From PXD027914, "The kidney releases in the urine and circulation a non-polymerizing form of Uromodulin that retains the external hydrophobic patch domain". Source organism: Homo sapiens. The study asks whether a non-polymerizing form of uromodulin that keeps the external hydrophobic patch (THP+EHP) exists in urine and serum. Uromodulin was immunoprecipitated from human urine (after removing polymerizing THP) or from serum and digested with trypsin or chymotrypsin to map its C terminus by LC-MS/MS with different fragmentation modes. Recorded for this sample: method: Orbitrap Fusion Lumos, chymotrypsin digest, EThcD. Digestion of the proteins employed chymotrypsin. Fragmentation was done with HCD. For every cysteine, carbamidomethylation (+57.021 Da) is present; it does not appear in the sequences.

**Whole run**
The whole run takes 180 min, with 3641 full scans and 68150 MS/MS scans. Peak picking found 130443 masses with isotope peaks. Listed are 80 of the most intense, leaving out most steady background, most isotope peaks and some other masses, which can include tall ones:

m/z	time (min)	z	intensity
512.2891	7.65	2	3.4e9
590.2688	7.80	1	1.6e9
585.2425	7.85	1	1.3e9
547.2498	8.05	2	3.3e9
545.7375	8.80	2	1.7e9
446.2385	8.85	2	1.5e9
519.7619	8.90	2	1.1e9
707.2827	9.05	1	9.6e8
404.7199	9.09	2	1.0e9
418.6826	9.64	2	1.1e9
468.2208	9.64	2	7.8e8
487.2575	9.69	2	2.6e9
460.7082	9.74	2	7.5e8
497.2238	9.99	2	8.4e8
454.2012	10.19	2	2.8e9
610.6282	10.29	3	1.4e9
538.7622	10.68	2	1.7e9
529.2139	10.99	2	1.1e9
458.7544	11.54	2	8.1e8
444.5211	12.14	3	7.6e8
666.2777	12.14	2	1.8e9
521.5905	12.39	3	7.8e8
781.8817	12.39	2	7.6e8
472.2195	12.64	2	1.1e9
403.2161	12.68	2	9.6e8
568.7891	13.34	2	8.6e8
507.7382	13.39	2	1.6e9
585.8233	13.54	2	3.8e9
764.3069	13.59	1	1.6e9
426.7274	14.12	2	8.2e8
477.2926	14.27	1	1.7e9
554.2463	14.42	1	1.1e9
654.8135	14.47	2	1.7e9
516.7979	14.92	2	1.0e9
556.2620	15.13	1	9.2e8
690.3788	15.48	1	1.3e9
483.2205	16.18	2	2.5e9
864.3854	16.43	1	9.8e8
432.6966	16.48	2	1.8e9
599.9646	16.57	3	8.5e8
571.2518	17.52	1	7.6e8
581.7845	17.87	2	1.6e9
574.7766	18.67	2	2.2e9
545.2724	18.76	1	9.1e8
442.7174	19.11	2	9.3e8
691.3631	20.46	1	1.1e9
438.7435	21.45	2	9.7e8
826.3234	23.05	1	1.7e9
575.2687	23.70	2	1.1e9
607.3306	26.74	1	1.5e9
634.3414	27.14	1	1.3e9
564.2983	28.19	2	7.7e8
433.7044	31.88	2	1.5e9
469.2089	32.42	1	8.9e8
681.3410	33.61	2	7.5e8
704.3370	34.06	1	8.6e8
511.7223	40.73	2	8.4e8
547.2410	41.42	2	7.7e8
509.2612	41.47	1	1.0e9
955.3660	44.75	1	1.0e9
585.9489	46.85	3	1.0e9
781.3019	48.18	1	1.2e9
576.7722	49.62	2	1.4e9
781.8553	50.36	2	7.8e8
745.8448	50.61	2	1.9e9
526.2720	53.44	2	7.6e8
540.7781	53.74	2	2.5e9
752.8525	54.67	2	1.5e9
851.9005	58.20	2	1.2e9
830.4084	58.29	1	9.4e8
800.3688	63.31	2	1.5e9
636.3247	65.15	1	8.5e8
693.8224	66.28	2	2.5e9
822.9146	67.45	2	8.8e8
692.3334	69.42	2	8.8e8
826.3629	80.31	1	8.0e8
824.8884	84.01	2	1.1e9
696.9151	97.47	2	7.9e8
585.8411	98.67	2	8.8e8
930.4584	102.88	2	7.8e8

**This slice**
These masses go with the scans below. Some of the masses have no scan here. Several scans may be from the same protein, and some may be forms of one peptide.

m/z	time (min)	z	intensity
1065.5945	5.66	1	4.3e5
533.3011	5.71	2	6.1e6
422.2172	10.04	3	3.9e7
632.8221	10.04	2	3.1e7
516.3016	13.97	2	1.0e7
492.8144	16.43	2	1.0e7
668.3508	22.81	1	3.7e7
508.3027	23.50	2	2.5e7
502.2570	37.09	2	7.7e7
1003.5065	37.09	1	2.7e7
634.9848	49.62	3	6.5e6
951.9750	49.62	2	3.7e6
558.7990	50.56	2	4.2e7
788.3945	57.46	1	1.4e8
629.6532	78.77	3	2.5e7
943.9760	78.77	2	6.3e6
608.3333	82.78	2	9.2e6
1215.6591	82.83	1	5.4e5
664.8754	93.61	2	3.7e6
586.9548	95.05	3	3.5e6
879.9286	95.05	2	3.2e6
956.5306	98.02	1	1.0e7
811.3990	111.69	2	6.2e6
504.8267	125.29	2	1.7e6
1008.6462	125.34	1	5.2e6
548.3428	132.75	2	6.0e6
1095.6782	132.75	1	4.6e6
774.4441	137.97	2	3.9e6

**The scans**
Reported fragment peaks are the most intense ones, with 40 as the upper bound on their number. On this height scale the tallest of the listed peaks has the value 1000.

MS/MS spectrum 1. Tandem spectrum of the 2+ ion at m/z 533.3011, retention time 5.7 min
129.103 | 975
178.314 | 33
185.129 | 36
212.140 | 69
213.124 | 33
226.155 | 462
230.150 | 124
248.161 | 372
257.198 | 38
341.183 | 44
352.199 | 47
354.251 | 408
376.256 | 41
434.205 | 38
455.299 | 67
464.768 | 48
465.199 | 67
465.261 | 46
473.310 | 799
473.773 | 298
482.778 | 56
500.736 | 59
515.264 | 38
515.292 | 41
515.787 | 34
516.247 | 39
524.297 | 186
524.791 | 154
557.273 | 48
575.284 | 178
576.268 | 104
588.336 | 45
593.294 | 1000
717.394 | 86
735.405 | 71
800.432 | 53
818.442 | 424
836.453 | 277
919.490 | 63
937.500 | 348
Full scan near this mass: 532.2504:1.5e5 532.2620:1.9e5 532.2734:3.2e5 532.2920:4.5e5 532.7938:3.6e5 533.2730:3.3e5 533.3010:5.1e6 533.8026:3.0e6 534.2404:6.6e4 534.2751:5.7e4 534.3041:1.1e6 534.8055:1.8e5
Proposed sequence: KTTFDPKKT (99%)
Matched peaks:
129.103 | 975 = none
178.314 | 33 = none
185.129 | 36 = none
212.140 | 69 = b2-H2O
213.124 | 33 = b2-NH3
226.155 | 462 = int(PK)
230.150 | 124 = b2
248.161 | 372 = y2
257.198 | 38 = int(KK)
341.183 | 44 = int(DPK)
352.199 | 47 = none
354.251 | 408 = int(PKK)
376.256 | 41 = y3
434.205 | 38 = none
455.299 | 67 = y4-H2O
464.768 | 48 = b8-H2O 2+
465.199 | 67 = int(TTFD)
465.261 | 46 = b8-NH3 2+
473.310 | 799 = y4
473.773 | 298 = b8 2+
482.778 | 56 = none
500.736 | 59 = none
515.264 | 38 = none
515.292 | 41 = none
515.787 | 34 = none
516.247 | 39 = none
524.297 | 186 = parent-H2O 2+
524.791 | 154 = parent-NH3 2+
557.273 | 48 = none
575.284 | 178 = b5-H2O
576.268 | 104 = b5-NH3
588.336 | 45 = y5
593.294 | 1000 = b5
717.394 | 86 = y6-H2O
735.405 | 71 = y6
800.432 | 53 = b7-H2O
818.442 | 424 = b7
836.453 | 277 = y7
919.490 | 63 = y8-H2O
937.500 | 348 = y8

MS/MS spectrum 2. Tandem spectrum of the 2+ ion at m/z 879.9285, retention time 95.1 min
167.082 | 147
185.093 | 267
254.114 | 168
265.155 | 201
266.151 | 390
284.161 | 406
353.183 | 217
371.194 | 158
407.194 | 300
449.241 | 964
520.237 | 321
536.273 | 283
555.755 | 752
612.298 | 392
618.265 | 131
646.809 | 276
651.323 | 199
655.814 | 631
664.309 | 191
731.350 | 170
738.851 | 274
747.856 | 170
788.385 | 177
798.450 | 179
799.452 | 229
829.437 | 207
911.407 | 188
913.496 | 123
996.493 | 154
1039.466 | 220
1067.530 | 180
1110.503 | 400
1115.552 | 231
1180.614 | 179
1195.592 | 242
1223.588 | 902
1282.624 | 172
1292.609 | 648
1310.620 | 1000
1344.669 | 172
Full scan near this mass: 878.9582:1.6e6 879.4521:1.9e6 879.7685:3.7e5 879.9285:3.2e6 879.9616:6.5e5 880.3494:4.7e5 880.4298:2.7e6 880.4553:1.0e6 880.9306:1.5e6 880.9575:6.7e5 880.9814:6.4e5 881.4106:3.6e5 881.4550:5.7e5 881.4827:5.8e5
Proposed sequence: HRLEDMEQALSPSVF (98%)
Matched peaks:
167.082 | 147 = int(SP-H2O)
185.093 | 267 = int(SP)
254.114 | 168 = none
265.155 | 201 = y2
266.151 | 390 = int(PSV-H2O)
284.161 | 406 = int(PSV)
353.183 | 217 = none
371.194 | 158 = int(SPSV)
407.194 | 300 = none
449.241 | 964 = y4
520.237 | 321 = b8 2+
536.273 | 283 = y5
555.755 | 752 = b9 2+
612.298 | 392 = b10 2+
618.265 | 131 = none
646.809 | 276 = b11-H2O 2+
651.323 | 199 = b5
655.814 | 631 = b11 2+
664.309 | 191 = none
731.350 | 170 = none
738.851 | 274 = b13-H2O 2+
747.856 | 170 = b13 2+
788.385 | 177 = b14-H2O 2+
798.450 | 179 = none
799.452 | 229 = none
829.437 | 207 = none
911.407 | 188 = b7
913.496 | 123 = none
996.493 | 154 = none
1039.466 | 220 = b8
1067.530 | 180 = none
1110.503 | 400 = b9
1115.552 | 231 = none
1180.614 | 179 = none
1195.592 | 242 = a10
1223.588 | 902 = b10
1282.624 | 172 = a11
1292.609 | 648 = b11-H2O
1310.620 | 1000 = b11
1344.669 | 172 = none

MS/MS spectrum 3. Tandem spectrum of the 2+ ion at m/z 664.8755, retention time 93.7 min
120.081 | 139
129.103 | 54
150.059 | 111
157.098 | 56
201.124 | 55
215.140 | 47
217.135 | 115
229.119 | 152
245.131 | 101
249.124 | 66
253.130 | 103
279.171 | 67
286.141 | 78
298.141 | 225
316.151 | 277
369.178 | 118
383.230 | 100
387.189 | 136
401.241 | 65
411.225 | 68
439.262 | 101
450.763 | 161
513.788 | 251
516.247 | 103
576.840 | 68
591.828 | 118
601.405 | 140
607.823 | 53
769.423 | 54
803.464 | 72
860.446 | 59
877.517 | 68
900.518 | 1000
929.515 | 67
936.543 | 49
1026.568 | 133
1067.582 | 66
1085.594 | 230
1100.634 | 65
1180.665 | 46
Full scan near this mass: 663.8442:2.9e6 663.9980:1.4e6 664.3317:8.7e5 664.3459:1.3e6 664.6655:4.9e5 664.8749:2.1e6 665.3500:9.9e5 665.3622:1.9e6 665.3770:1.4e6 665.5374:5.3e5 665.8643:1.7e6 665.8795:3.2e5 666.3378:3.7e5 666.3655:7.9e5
Proposed sequence: LDSLPSDTRLVL (90%)
Matched peaks:
120.081 | 139 = none
129.103 | 54 = none
150.059 | 111 = none
157.098 | 56 = none
201.124 | 55 = a2
215.140 | 47 = none
217.135 | 115 = none
229.119 | 152 = b2
245.131 | 101 = none
249.124 | 66 = none
253.130 | 103 = none
279.171 | 67 = none
286.141 | 78 = none
298.141 | 225 = b3-H2O
316.151 | 277 = b3
369.178 | 118 = none
383.230 | 100 = none
387.189 | 136 = none
401.241 | 65 = none
411.225 | 68 = b4-H2O
439.262 | 101 = none
450.763 | 161 = y8 2+
513.788 | 251 = none
516.247 | 103 = none
576.840 | 68 = none
591.828 | 118 = none
601.405 | 140 = y5
607.823 | 53 = none
769.423 | 54 = none
803.464 | 72 = y7
860.446 | 59 = none
877.517 | 68 = none
900.518 | 1000 = y8
929.515 | 67 = none
936.543 | 49 = none
1026.568 | 133 = none
1067.582 | 66 = none
1085.594 | 230 = none
1100.634 | 65 = y10
1180.665 | 46 = none

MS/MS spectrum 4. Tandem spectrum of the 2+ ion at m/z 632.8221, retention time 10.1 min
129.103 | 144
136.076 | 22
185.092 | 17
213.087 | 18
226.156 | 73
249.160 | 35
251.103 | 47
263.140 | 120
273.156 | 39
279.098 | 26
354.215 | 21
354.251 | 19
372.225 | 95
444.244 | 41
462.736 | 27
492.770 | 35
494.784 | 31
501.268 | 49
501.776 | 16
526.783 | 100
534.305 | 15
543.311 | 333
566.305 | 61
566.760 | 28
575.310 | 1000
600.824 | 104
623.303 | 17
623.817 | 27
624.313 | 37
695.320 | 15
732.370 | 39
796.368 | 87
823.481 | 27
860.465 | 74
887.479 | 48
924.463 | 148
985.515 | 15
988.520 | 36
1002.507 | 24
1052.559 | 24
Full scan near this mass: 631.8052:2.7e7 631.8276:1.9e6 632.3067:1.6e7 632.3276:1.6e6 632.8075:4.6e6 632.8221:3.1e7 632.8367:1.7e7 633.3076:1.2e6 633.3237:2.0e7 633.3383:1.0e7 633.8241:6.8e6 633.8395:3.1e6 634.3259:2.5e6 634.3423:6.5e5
Proposed sequence: DPKKTRM(+15.99)EPF (99%)
Matched peaks:
129.103 | 144 = none
136.076 | 22 = none
185.092 | 17 = a2
213.087 | 18 = b2
226.156 | 73 = int(PK)
249.160 | 35 = none
251.103 | 47 = none
263.140 | 120 = y2
273.156 | 39 = none
279.098 | 26 = none
354.215 | 21 = none
354.251 | 19 = int(PKK)
372.225 | 95 = none
444.244 | 41 = none
462.736 | 27 = y7 2+
492.770 | 35 = none
494.784 | 31 = y8-CH4SO 2+
501.268 | 49 = none
501.776 | 16 = none
526.783 | 100 = y8 2+
534.305 | 15 = none
543.311 | 333 = y9-CH4SO 2+
566.305 | 61 = y9-H2O 2+
566.760 | 28 = none
575.310 | 1000 = y9 2+
600.824 | 104 = parent-CH4SO 2+
623.303 | 17 = none
623.817 | 27 = parent-H2O 2+
624.313 | 37 = parent-NH3 2+
695.320 | 15 = y5
732.370 | 39 = y6-CH4SO
796.368 | 87 = y6
823.481 | 27 = none
860.465 | 74 = y7-CH4SO
887.479 | 48 = none
924.463 | 148 = y7
985.515 | 15 = none
988.520 | 36 = none
1002.507 | 24 = b8
1052.559 | 24 = y8

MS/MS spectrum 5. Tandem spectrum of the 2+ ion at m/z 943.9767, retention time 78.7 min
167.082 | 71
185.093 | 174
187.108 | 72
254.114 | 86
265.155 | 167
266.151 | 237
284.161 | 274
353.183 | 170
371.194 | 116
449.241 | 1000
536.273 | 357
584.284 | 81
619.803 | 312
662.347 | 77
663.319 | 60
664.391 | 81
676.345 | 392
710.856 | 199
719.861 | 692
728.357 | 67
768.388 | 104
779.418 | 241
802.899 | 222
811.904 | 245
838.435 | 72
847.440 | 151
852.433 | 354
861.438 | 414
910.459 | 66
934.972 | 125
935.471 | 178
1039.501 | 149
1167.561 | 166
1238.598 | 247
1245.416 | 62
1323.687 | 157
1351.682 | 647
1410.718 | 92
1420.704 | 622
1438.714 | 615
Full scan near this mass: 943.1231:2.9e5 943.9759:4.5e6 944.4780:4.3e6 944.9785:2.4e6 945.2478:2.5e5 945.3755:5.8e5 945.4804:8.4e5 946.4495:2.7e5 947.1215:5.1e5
Against scan 2, the neutral mass is about 128.10 Da heavier. Recurring here: that scan's y2, y4 and y5. Shifted by that mass, divided by the ion's charge: that scan's b5 to 779.42 (b6 here), b7 to 1039.50 (b8 here), b8 to 1167.56 (b9 here), b8 2+ to 584.28 (b9 2+ here), b9 to 1238.60 (b10 here).
Proposed sequence: KHRLEDMEQALSPSVF (99%)
Matched peaks:
167.082 | 71 = int(SP-H2O)
185.093 | 174 = int(SP)
187.108 | 72 = int(SV)
254.114 | 86 = none
265.155 | 167 = y2
266.151 | 237 = int(PSV-H2O)
284.161 | 274 = int(PSV)
353.183 | 170 = none
371.194 | 116 = int(SPSV)
449.241 | 1000 = y4
536.273 | 357 = y5
584.284 | 81 = b9 2+
619.803 | 312 = b10 2+
662.347 | 77 = none
663.319 | 60 = none
664.391 | 81 = b5
676.345 | 392 = b11 2+
710.856 | 199 = b12-H2O 2+
719.861 | 692 = b12 2+
728.357 | 67 = none
768.388 | 104 = b13 2+
779.418 | 241 = b6
802.899 | 222 = b14-H2O 2+
811.904 | 245 = b14 2+
838.435 | 72 = none
847.440 | 151 = none
852.433 | 354 = b15-H2O 2+
861.438 | 414 = b15 2+
910.459 | 66 = b7
934.972 | 125 = parent-H2O 2+
935.471 | 178 = parent-NH3 2+
1039.501 | 149 = b8
1167.561 | 166 = b9
1238.598 | 247 = b10
1245.416 | 62 = none
1323.687 | 157 = a11
1351.682 | 647 = b11
1410.718 | 92 = a12
1420.704 | 622 = b12-H2O
1438.714 | 615 = b12

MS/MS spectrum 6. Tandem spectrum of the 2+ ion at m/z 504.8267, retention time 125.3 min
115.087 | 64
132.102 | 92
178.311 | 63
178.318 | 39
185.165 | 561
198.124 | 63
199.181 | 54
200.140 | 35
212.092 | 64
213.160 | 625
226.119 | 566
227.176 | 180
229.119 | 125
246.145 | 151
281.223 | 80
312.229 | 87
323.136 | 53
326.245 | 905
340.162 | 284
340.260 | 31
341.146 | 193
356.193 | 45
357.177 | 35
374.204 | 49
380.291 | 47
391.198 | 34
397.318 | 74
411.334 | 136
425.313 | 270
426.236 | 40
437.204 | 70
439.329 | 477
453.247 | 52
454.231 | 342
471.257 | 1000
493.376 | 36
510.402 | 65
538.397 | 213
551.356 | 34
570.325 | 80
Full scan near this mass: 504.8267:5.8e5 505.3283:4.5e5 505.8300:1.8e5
Proposed sequence: LVILVPQNL (99%)
Matched peaks:
115.087 | 64 = none
132.102 | 92 = y1
178.311 | 63 = none
178.318 | 39 = none
185.165 | 561 = a2
198.124 | 63 = int(PQ-CO)
199.181 | 54 = int(IL-CO)
200.140 | 35 = none
212.092 | 64 = none
213.160 | 625 = b2
226.119 | 566 = int(PQ)
227.176 | 180 = int(IL)
229.119 | 125 = y2-NH3
246.145 | 151 = y2
281.223 | 80 = none
312.229 | 87 = none
323.136 | 53 = none
326.245 | 905 = b3
340.162 | 284 = int(PQN)
340.260 | 31 = none
341.146 | 193 = none
356.193 | 45 = y3-H2O
357.177 | 35 = y3-NH3
374.204 | 49 = y3
380.291 | 47 = none
391.198 | 34 = none
397.318 | 74 = none
411.334 | 136 = a4
425.313 | 270 = int(VILV)
426.236 | 40 = none
437.204 | 70 = none
439.329 | 477 = b4
453.247 | 52 = y4-H2O
454.231 | 342 = y4-NH3
471.257 | 1000 = y4
493.376 | 36 = none
510.402 | 65 = a5
538.397 | 213 = b5
551.356 | 34 = none
570.325 | 80 = y5

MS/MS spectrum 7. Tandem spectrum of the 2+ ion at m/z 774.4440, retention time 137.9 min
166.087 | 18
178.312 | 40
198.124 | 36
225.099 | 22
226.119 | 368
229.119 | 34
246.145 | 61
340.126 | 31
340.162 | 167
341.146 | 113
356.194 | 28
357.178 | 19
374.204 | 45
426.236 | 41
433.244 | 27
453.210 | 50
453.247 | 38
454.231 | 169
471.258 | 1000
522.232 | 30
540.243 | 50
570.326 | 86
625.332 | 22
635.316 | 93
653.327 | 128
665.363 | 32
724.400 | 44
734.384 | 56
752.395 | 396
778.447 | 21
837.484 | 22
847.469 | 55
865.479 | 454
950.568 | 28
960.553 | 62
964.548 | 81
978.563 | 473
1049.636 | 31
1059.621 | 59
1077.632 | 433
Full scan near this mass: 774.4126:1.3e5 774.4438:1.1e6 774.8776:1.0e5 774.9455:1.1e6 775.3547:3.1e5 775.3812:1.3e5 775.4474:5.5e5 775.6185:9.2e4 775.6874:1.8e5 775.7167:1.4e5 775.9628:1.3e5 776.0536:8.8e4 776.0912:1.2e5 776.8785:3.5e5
Compared with scan 6, the neutral mass is about 539.23 Da heavier. Shared peaks include that scan's y2, y3, y4 and y5. Moved by the same mass: that scan's b2 to 752.40 (b7 here), b3 to 865.48 (b8 here), b4 to 978.56 (b9 here), b5 to 1077.63 (b10 here).
Proposed sequence: SHN(+0.98)LSLVILVPQNL (98%)
Matched peaks:
166.087 | 18 = none
178.312 | 40 = none
198.124 | 36 = int(PQ-CO)
225.099 | 22 = b2
226.119 | 368 = int(PQ)
229.119 | 34 = y2-NH3
246.145 | 61 = y2
340.126 | 31 = b3
340.162 | 167 = int(PQN)
341.146 | 113 = none
356.194 | 28 = y3-H2O
357.178 | 19 = y3-NH3
374.204 | 45 = y3
426.236 | 41 = none
433.244 | 27 = b8 2+
453.210 | 50 = b4
453.247 | 38 = y4-H2O
454.231 | 169 = y4-NH3
471.258 | 1000 = y4
522.232 | 30 = b5-H2O
540.243 | 50 = b5
570.326 | 86 = y5
625.332 | 22 = a6
635.316 | 93 = b6-H2O
653.327 | 128 = b6
665.363 | 32 = none
724.400 | 44 = a7
734.384 | 56 = b7-H2O
752.395 | 396 = b7
778.447 | 21 = none
837.484 | 22 = a8
847.469 | 55 = b8-H2O
865.479 | 454 = b8
950.568 | 28 = a9
960.553 | 62 = b9-H2O
964.548 | 81 = none
978.563 | 473 = b9
1049.636 | 31 = a10
1059.621 | 59 = b10-H2O
1077.632 | 433 = b10

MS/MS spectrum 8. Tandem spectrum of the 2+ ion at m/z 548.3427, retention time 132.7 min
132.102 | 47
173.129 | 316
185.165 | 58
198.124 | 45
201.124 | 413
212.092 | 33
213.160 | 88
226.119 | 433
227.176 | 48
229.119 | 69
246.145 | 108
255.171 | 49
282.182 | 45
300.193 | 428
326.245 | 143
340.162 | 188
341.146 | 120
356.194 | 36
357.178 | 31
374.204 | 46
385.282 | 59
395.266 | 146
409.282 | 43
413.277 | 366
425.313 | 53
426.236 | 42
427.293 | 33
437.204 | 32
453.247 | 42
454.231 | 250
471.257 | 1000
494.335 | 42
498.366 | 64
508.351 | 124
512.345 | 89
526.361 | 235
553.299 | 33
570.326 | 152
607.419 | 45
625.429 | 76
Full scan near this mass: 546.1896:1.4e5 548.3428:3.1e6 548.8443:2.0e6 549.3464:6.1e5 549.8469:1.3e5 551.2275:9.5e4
Relative to scan 6, this peptide measures about 87.03 Da heavier. Recurring here: that scan's y1, y2, y3, y4 and y5. Moved by the same mass: that scan's b2 to 300.19 (b3 here), b3 to 413.28 (b4 here), b4 to 526.36 (b5 here), b5 to 625.43 (b6 here).
Proposed sequence: SLVILVPQNL (99%)
Matched peaks:
132.102 | 47 = y1
173.129 | 316 = a2
185.165 | 58 = int(LV-CO)
198.124 | 45 = int(PQ-CO)
201.124 | 413 = b2
212.092 | 33 = none
213.160 | 88 = int(LV)
226.119 | 433 = int(PQ)
227.176 | 48 = int(IL)
229.119 | 69 = y2-NH3
246.145 | 108 = y2
255.171 | 49 = none
282.182 | 45 = b3-H2O
300.193 | 428 = b3
326.245 | 143 = int(LVI)
340.162 | 188 = int(PQN)
341.146 | 120 = none
356.194 | 36 = y3-H2O
357.178 | 31 = y3-NH3
374.204 | 46 = y3
385.282 | 59 = a4
395.266 | 146 = b4-H2O
409.282 | 43 = none
413.277 | 366 = b4
425.313 | 53 = int(VILV)
426.236 | 42 = none
427.293 | 33 = none
437.204 | 32 = none
453.247 | 42 = y4-H2O
454.231 | 250 = y4-NH3
471.257 | 1000 = y4
494.335 | 42 = none
498.366 | 64 = a5
508.351 | 124 = b5-H2O
512.345 | 89 = none
526.361 | 235 = b5
553.299 | 33 = y5-NH3
570.326 | 152 = y5
607.419 | 45 = b6-H2O
625.429 | 76 = b6

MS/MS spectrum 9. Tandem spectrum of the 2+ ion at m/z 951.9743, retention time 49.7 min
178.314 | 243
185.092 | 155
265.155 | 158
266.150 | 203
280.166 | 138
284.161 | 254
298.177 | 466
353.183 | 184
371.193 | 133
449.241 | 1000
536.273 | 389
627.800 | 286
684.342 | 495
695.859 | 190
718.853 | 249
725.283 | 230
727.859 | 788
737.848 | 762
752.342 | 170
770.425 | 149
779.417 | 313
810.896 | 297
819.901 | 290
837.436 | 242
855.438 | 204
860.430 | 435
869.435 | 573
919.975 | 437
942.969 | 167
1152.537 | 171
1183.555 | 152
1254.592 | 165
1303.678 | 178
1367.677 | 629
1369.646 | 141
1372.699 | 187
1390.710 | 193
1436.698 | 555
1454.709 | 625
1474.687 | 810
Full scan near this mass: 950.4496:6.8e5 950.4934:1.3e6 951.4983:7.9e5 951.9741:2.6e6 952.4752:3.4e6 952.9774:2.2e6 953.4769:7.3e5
Relative to scan 5, this peptide measures about 16.00 Da heavier. Shared peaks include that scan's b6, y2, y4 and y5. Shifted by that mass, divided by the ion's charge: that scan's b9 to 1183.56, b10 to 1254.59, b10 2+ to 627.80, b11 to 1367.68, b11 2+ to 684.34.
Proposed sequence: KHRLEDM(+15.99)EQALSPSVF (90%)
Matched peaks:
178.314 | 243 = none
185.092 | 155 = int(SP)
265.155 | 158 = y2
266.150 | 203 = int(PSV-H2O)
280.166 | 138 = int(LSP-H2O)
284.161 | 254 = int(PSV)
298.177 | 466 = int(LSP)
353.183 | 184 = none
371.193 | 133 = int(SPSV)
449.241 | 1000 = y4
536.273 | 389 = y5
627.800 | 286 = b10 2+
684.342 | 495 = b11 2+
695.859 | 190 = none
718.853 | 249 = b12-H2O 2+
725.283 | 230 = none
727.859 | 788 = b12 2+
737.848 | 762 = none
752.342 | 170 = none
770.425 | 149 = none
779.417 | 313 = b6
810.896 | 297 = b14-H2O 2+
819.901 | 290 = b14 2+
837.436 | 242 = none
855.438 | 204 = none
860.430 | 435 = b15-H2O 2+
869.435 | 573 = b15 2+
919.975 | 437 = parent-CH4SO 2+
942.969 | 167 = parent-H2O 2+
1152.537 | 171 = none
1183.555 | 152 = b9
1254.592 | 165 = b10
1303.678 | 178 = b11-CH4SO
1367.677 | 629 = b11
1369.646 | 141 = none
1372.699 | 187 = none
1390.710 | 193 = b12-CH4SO
1436.698 | 555 = b12-H2O
1454.709 | 625 = b12
1474.687 | 810 = none

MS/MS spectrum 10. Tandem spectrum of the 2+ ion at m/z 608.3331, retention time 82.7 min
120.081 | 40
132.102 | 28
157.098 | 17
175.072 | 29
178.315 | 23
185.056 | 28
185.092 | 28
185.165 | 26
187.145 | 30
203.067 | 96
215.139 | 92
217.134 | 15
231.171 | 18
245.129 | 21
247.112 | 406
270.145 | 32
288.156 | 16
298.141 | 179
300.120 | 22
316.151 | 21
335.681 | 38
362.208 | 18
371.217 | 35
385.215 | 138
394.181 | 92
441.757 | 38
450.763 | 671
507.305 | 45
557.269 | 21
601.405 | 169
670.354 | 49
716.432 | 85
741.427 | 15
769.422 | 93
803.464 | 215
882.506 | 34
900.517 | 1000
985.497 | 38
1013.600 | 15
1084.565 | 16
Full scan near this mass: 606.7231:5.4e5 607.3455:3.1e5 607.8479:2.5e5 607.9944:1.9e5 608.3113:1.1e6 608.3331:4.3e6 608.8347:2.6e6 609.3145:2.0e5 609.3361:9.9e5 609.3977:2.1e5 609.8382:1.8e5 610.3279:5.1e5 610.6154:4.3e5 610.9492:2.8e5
Compared with scan 3, the neutral mass is about 113.08 Da lighter. The peaks in common include scan 3's y5, y7, y8 and y8 2+. Moved by the same mass: scan 3's b3 to 203.07 (b2 here).
Proposed sequence: DSLPSDTRLVL (99%)
Matched peaks:
120.081 | 40 = none
132.102 | 28 = y1
157.098 | 17 = int(PS-CO)
175.072 | 29 = a2
178.315 | 23 = none
185.056 | 28 = b2-H2O
185.092 | 28 = int(PS)
185.165 | 26 = none
187.145 | 30 = none
203.067 | 96 = b2
215.139 | 92 = none
217.134 | 15 = none
231.171 | 18 = y2
245.129 | 21 = none
247.112 | 406 = none
270.145 | 32 = none
288.156 | 16 = a3
298.141 | 179 = b3-H2O
300.120 | 22 = int(PSD)
316.151 | 21 = b3
335.681 | 38 = none
362.208 | 18 = none
371.217 | 35 = none
385.215 | 138 = none
394.181 | 92 = none
441.757 | 38 = y8-H2O 2+
450.763 | 671 = y8 2+
507.305 | 45 = y9 2+
557.269 | 21 = int(PSDTR)
601.405 | 169 = y5
670.354 | 49 = int(PSDTRL)
716.432 | 85 = y6
741.427 | 15 = none
769.422 | 93 = none
803.464 | 215 = y7
882.506 | 34 = y8-H2O
900.517 | 1000 = y8
985.497 | 38 = b9
1013.600 | 15 = y9
1084.565 | 16 = b10

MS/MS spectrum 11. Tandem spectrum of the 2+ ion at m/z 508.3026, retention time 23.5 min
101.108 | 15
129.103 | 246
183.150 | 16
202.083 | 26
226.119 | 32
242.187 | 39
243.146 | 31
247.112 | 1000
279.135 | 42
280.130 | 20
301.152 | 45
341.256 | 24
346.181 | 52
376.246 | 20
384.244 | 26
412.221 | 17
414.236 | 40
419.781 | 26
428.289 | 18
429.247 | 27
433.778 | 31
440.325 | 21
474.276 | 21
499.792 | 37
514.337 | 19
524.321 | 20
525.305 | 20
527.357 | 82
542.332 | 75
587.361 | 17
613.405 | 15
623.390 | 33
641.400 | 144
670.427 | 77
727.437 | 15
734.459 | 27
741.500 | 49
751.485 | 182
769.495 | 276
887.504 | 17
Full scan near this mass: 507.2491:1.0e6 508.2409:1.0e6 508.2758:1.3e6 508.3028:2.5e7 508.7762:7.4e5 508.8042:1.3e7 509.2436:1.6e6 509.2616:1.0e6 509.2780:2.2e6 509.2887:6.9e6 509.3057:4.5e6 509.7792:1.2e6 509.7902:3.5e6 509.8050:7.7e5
Proposed sequence: KNSVIKVPM (99%)
Matched peaks:
101.108 | 15 = a1
129.103 | 246 = none
183.150 | 16 = none
202.083 | 26 = int(NS)
226.119 | 32 = b2-NH3
242.187 | 39 = int(IK)
243.146 | 31 = b2
247.112 | 1000 = y2
279.135 | 42 = none
280.130 | 20 = none
301.152 | 45 = int(NSV)
341.256 | 24 = int(VIK)
346.181 | 52 = y3
376.246 | 20 = b7-H2O 2+
384.244 | 26 = none
412.221 | 17 = b4-NH3
414.236 | 40 = int(NSVI)
419.781 | 26 = none
428.289 | 18 = int(SVIK)
429.247 | 27 = b4
433.778 | 31 = b8 2+
440.325 | 21 = int(VIKV)
474.276 | 21 = y4
499.792 | 37 = parent-NH3 2+
514.337 | 19 = a5
524.321 | 20 = b5-H2O
525.305 | 20 = b5-NH3
527.357 | 82 = none
542.332 | 75 = b5
587.361 | 17 = y5
613.405 | 15 = none
623.390 | 33 = none
641.400 | 144 = none
670.427 | 77 = b6
727.437 | 15 = none
734.459 | 27 = none
741.500 | 49 = a7
751.485 | 182 = b7-H2O
769.495 | 276 = b7
887.504 | 17 = y8

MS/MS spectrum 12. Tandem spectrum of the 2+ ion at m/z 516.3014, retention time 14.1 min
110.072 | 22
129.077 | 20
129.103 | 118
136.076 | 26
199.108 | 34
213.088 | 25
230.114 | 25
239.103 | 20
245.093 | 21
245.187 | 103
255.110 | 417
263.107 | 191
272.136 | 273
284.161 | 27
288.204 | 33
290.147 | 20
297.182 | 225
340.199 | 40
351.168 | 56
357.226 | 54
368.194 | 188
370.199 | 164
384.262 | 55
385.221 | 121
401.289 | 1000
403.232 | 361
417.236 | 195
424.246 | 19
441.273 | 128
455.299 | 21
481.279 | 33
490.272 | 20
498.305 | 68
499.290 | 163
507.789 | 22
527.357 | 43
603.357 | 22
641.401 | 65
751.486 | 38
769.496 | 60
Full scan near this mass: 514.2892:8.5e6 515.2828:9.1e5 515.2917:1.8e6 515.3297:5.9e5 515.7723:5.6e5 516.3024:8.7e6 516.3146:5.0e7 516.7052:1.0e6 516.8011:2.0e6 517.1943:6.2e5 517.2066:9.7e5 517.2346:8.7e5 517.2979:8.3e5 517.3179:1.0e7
Proposed sequence: KNSVIKVPM(+15.99) (30%) / none of these (70%)
Matched peaks:
110.072 | 22 = none
129.077 | 20 = none
129.103 | 118 = none
136.076 | 26 = none
199.108 | 34 = y2-CH4SO
213.088 | 25 = none
230.114 | 25 = none
239.103 | 20 = none
245.093 | 21 = y2-H2O
245.187 | 103 = none
255.110 | 417 = none
263.107 | 191 = y2
272.136 | 273 = none
284.161 | 27 = none
288.204 | 33 = none
290.147 | 20 = none
297.182 | 225 = none
340.199 | 40 = none
351.168 | 56 = none
357.226 | 54 = none
368.194 | 188 = none
370.199 | 164 = none
384.262 | 55 = none
385.221 | 121 = none
401.289 | 1000 = none
403.232 | 361 = none
417.236 | 195 = none
424.246 | 19 = none
441.273 | 128 = none
455.299 | 21 = none
481.279 | 33 = none
490.272 | 20 = y4
498.305 | 68 = none
499.290 | 163 = none
507.789 | 22 = parent-NH3 2+
527.357 | 43 = none
603.357 | 22 = y5
641.401 | 65 = none
751.486 | 38 = b7-H2O
769.496 | 60 = b7

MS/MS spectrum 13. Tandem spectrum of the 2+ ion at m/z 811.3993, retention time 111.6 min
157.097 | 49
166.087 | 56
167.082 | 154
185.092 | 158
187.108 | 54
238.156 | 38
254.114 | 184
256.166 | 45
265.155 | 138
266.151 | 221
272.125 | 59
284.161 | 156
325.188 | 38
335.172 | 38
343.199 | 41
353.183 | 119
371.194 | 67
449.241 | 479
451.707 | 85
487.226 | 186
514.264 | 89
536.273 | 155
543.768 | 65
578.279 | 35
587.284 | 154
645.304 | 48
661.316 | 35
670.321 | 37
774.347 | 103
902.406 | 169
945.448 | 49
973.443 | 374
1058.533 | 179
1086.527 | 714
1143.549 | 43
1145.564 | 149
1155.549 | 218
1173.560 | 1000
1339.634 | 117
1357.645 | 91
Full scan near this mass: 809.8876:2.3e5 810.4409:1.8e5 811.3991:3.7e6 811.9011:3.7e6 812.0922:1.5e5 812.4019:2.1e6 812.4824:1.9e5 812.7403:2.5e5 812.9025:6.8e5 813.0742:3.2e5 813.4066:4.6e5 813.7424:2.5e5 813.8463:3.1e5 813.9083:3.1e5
Compared with scan 2, this peptide measures about 137.06 Da lighter. Recurring here: scan 2's y2, y4 and y5. Moved by the same mass, divided by the ion's charge: scan 2's b5 to 514.26 (b4 here), b7 to 774.35 (b6 here), b8 to 902.41 (b7 here), b8 2+ to 451.71 (b7 2+ here), b9 to 973.44 (b8 here).
Proposed sequence: RLEDMEQALSPSVF (99%)
Matched peaks:
157.097 | 49 = int(SP-CO)
166.087 | 56 = y1
167.082 | 154 = int(SP-H2O)
185.092 | 158 = int(SP)
187.108 | 54 = int(SV)
238.156 | 38 = none
254.114 | 184 = int(SPS-H2O)
256.166 | 45 = none
265.155 | 138 = y2
266.151 | 221 = int(PSV-H2O)
272.125 | 59 = int(SPS)
284.161 | 156 = int(PSV)
325.188 | 38 = none
335.172 | 38 = none
343.199 | 41 = none
353.183 | 119 = none
371.194 | 67 = int(SPSV)
449.241 | 479 = y4
451.707 | 85 = b7 2+
487.226 | 186 = b8 2+
514.264 | 89 = b4
536.273 | 155 = y5
543.768 | 65 = b9 2+
578.279 | 35 = b10-H2O 2+
587.284 | 154 = b10 2+
645.304 | 48 = b5
661.316 | 35 = none
670.321 | 37 = b12-H2O 2+
774.347 | 103 = b6
902.406 | 169 = b7
945.448 | 49 = a8
973.443 | 374 = b8
1058.533 | 179 = a9
1086.527 | 714 = b9
1143.549 | 43 = none
1145.564 | 149 = a10
1155.549 | 218 = b10-H2O
1173.560 | 1000 = b10
1339.634 | 117 = b12-H2O
1357.645 | 91 = b12

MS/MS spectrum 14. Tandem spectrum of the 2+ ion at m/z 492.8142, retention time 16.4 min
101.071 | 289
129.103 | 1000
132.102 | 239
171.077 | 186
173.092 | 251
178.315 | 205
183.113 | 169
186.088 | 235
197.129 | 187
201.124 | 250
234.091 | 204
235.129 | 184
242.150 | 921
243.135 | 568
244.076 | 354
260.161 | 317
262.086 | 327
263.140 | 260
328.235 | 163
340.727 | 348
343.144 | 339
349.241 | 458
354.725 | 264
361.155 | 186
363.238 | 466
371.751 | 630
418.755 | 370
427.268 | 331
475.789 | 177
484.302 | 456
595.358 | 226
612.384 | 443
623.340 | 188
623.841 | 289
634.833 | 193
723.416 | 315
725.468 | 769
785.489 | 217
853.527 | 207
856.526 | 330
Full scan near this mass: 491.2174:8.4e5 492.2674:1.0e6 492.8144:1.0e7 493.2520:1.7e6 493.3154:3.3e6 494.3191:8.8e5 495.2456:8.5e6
Proposed sequence: KAKVGQLQL (99%)
Matched peaks:
101.071 | 289 = immonium Q
129.103 | 1000 = none
132.102 | 239 = y1
171.077 | 186 = none
173.092 | 251 = none
178.315 | 205 = none
183.113 | 169 = b2-NH3
186.088 | 235 = int(GQ)
197.129 | 187 = none
201.124 | 250 = none
234.091 | 204 = none
235.129 | 184 = none
242.150 | 921 = y2-H2O
243.135 | 568 = y2-NH3
244.076 | 354 = none
260.161 | 317 = y2
262.086 | 327 = none
263.140 | 260 = none
328.235 | 163 = b3
340.727 | 348 = none
343.144 | 339 = none
349.241 | 458 = none
354.725 | 264 = b7-NH3 2+
361.155 | 186 = none
363.238 | 466 = b7 2+
371.751 | 630 = none
418.755 | 370 = b8-NH3 2+
427.268 | 331 = b8 2+
475.789 | 177 = none
484.302 | 456 = parent-NH3 2+
595.358 | 226 = b6-NH3
612.384 | 443 = b6
623.340 | 188 = none
623.841 | 289 = none
634.833 | 193 = none
723.416 | 315 = none
725.468 | 769 = b7
785.489 | 217 = y7
853.527 | 207 = b8
856.526 | 330 = y8

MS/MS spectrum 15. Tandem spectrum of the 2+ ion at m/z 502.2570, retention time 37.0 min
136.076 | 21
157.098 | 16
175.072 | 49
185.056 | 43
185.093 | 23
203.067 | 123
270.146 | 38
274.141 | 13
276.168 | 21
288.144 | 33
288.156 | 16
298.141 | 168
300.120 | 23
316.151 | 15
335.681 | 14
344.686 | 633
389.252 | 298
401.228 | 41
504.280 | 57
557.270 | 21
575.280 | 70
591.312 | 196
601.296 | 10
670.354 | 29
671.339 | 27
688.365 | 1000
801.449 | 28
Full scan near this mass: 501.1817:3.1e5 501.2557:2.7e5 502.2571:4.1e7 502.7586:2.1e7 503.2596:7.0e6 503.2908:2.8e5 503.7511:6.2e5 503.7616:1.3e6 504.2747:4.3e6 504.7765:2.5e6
Against scan 10, this peptide measures about 212.15 Da lighter. Shared peaks include scan 10's b2 and b3. Moved by the same mass, divided by the ion's charge: that scan's y5 to 389.25 (y3 here), y6 to 504.28 (y4 here), y7 to 591.31 (y5 here), y8 to 688.37 (y6 here), y8 2+ to 344.69 (y6 2+ here).
Proposed sequence: DSLPSDTRL (98%)
Matched peaks:
136.076 | 21 = none
157.098 | 16 = int(PS-CO)
175.072 | 49 = a2
185.056 | 43 = b2-H2O
185.093 | 23 = int(PS)
203.067 | 123 = b2
270.146 | 38 = none
274.141 | 13 = none
276.168 | 21 = none
288.144 | 33 = none
288.156 | 16 = a3
298.141 | 168 = b3-H2O
300.120 | 23 = int(PSD)
316.151 | 15 = b3
335.681 | 14 = y6-H2O 2+
344.686 | 633 = y6 2+
389.252 | 298 = y3
401.228 | 41 = y7 2+
504.280 | 57 = y4
557.270 | 21 = int(PSDTR)
575.280 | 70 = none
591.312 | 196 = y5
601.296 | 10 = none
670.354 | 29 = y6-H2O
671.339 | 27 = y6-NH3
688.365 | 1000 = y6
801.449 | 28 = y7

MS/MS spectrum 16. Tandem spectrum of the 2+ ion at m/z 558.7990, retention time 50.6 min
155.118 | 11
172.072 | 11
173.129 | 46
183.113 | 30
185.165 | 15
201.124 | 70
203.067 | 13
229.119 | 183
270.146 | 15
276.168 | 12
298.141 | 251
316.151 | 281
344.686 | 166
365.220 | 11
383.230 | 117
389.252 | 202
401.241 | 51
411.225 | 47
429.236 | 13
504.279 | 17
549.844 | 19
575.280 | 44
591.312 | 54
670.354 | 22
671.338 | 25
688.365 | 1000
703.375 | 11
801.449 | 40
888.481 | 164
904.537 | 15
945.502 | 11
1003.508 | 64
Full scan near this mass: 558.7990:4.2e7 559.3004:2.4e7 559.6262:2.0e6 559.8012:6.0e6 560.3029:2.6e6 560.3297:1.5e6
Against scan 15, this peptide measures about 113.08 Da heavier. Recurring here: scan 15's y3, y4, y5, y6, y6 2+ and y7. Moved by the same mass: scan 15's b2 to 316.15 (b3 here), b3 to 429.24 (b4 here).
Proposed sequence: LDSLPSDTRL (99%)
Matched peaks:
155.118 | 11 = none
172.072 | 11 = none
173.129 | 46 = none
183.113 | 30 = none
185.165 | 15 = none
201.124 | 70 = a2
203.067 | 13 = int(DS)
229.119 | 183 = b2
270.146 | 15 = none
276.168 | 12 = none
298.141 | 251 = b3-H2O
316.151 | 281 = b3
344.686 | 166 = y6 2+
365.220 | 11 = none
383.230 | 117 = none
389.252 | 202 = y3
401.241 | 51 = a4
411.225 | 47 = b4-H2O
429.236 | 13 = b4
504.279 | 17 = y4
549.844 | 19 = none
575.280 | 44 = none
591.312 | 54 = y5
670.354 | 22 = y6-H2O
671.338 | 25 = y6-NH3
688.365 | 1000 = y6
703.375 | 11 = none
801.449 | 40 = y7
888.481 | 164 = y8
904.537 | 15 = none
945.502 | 11 = none
1003.508 | 64 = y9

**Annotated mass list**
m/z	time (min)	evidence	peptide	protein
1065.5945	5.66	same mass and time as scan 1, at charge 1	KTTFDPKKT	SERPING1
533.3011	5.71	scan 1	KTTFDPKKT	SERPING1
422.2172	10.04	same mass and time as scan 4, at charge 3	DPKKTRM(+15.99)EPF	SERPING1
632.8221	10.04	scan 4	DPKKTRM(+15.99)EPF	SERPING1
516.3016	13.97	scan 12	KNSVIKVPM(+15.99) (only a guess)	SERPING1, if the peptide is right
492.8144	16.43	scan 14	KAKVGQLQL	SERPING1
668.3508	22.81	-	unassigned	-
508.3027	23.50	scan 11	KNSVIKVPM	SERPING1
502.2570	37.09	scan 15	DSLPSDTRL	SERPING1
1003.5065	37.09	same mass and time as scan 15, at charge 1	DSLPSDTRL	SERPING1
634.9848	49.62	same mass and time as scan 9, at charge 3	KHRLEDM(+15.99)EQALSPSVF	SERPING1
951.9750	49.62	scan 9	KHRLEDM(+15.99)EQALSPSVF	SERPING1
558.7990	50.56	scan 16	LDSLPSDTRL	SERPING1
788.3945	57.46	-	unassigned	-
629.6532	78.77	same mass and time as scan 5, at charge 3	KHRLEDMEQALSPSVF	SERPING1
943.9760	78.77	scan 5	KHRLEDMEQALSPSVF	SERPING1
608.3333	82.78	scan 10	DSLPSDTRLVL	SERPING1
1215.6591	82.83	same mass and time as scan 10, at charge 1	DSLPSDTRLVL	SERPING1
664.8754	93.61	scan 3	LDSLPSDTRLVL	SERPING1
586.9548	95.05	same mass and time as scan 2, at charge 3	HRLEDMEQALSPSVF	SERPING1
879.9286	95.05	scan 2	HRLEDMEQALSPSVF	SERPING1
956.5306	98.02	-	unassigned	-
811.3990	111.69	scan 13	RLEDMEQALSPSVF	SERPING1
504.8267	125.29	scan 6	LVILVPQNL	SERPING1
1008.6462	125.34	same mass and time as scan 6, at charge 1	LVILVPQNL	SERPING1
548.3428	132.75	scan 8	SLVILVPQNL	SERPING1
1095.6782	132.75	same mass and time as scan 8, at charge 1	SLVILVPQNL	SERPING1
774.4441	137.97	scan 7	SHN(+0.98)LSLVILVPQNL	SERPING1

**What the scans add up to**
- Scans 1, 2, 3, 4, 5, 6, 7, 8, 9, 10, 11, 13, 14, 15 and 16: 14 peptides of Plasma protease C1 inhibitor (SERPING1, P05155). These scans cover residues 278-289, 300-313, 316-324 and 341-379 of its 500 residues. Scan 12 may belong here too.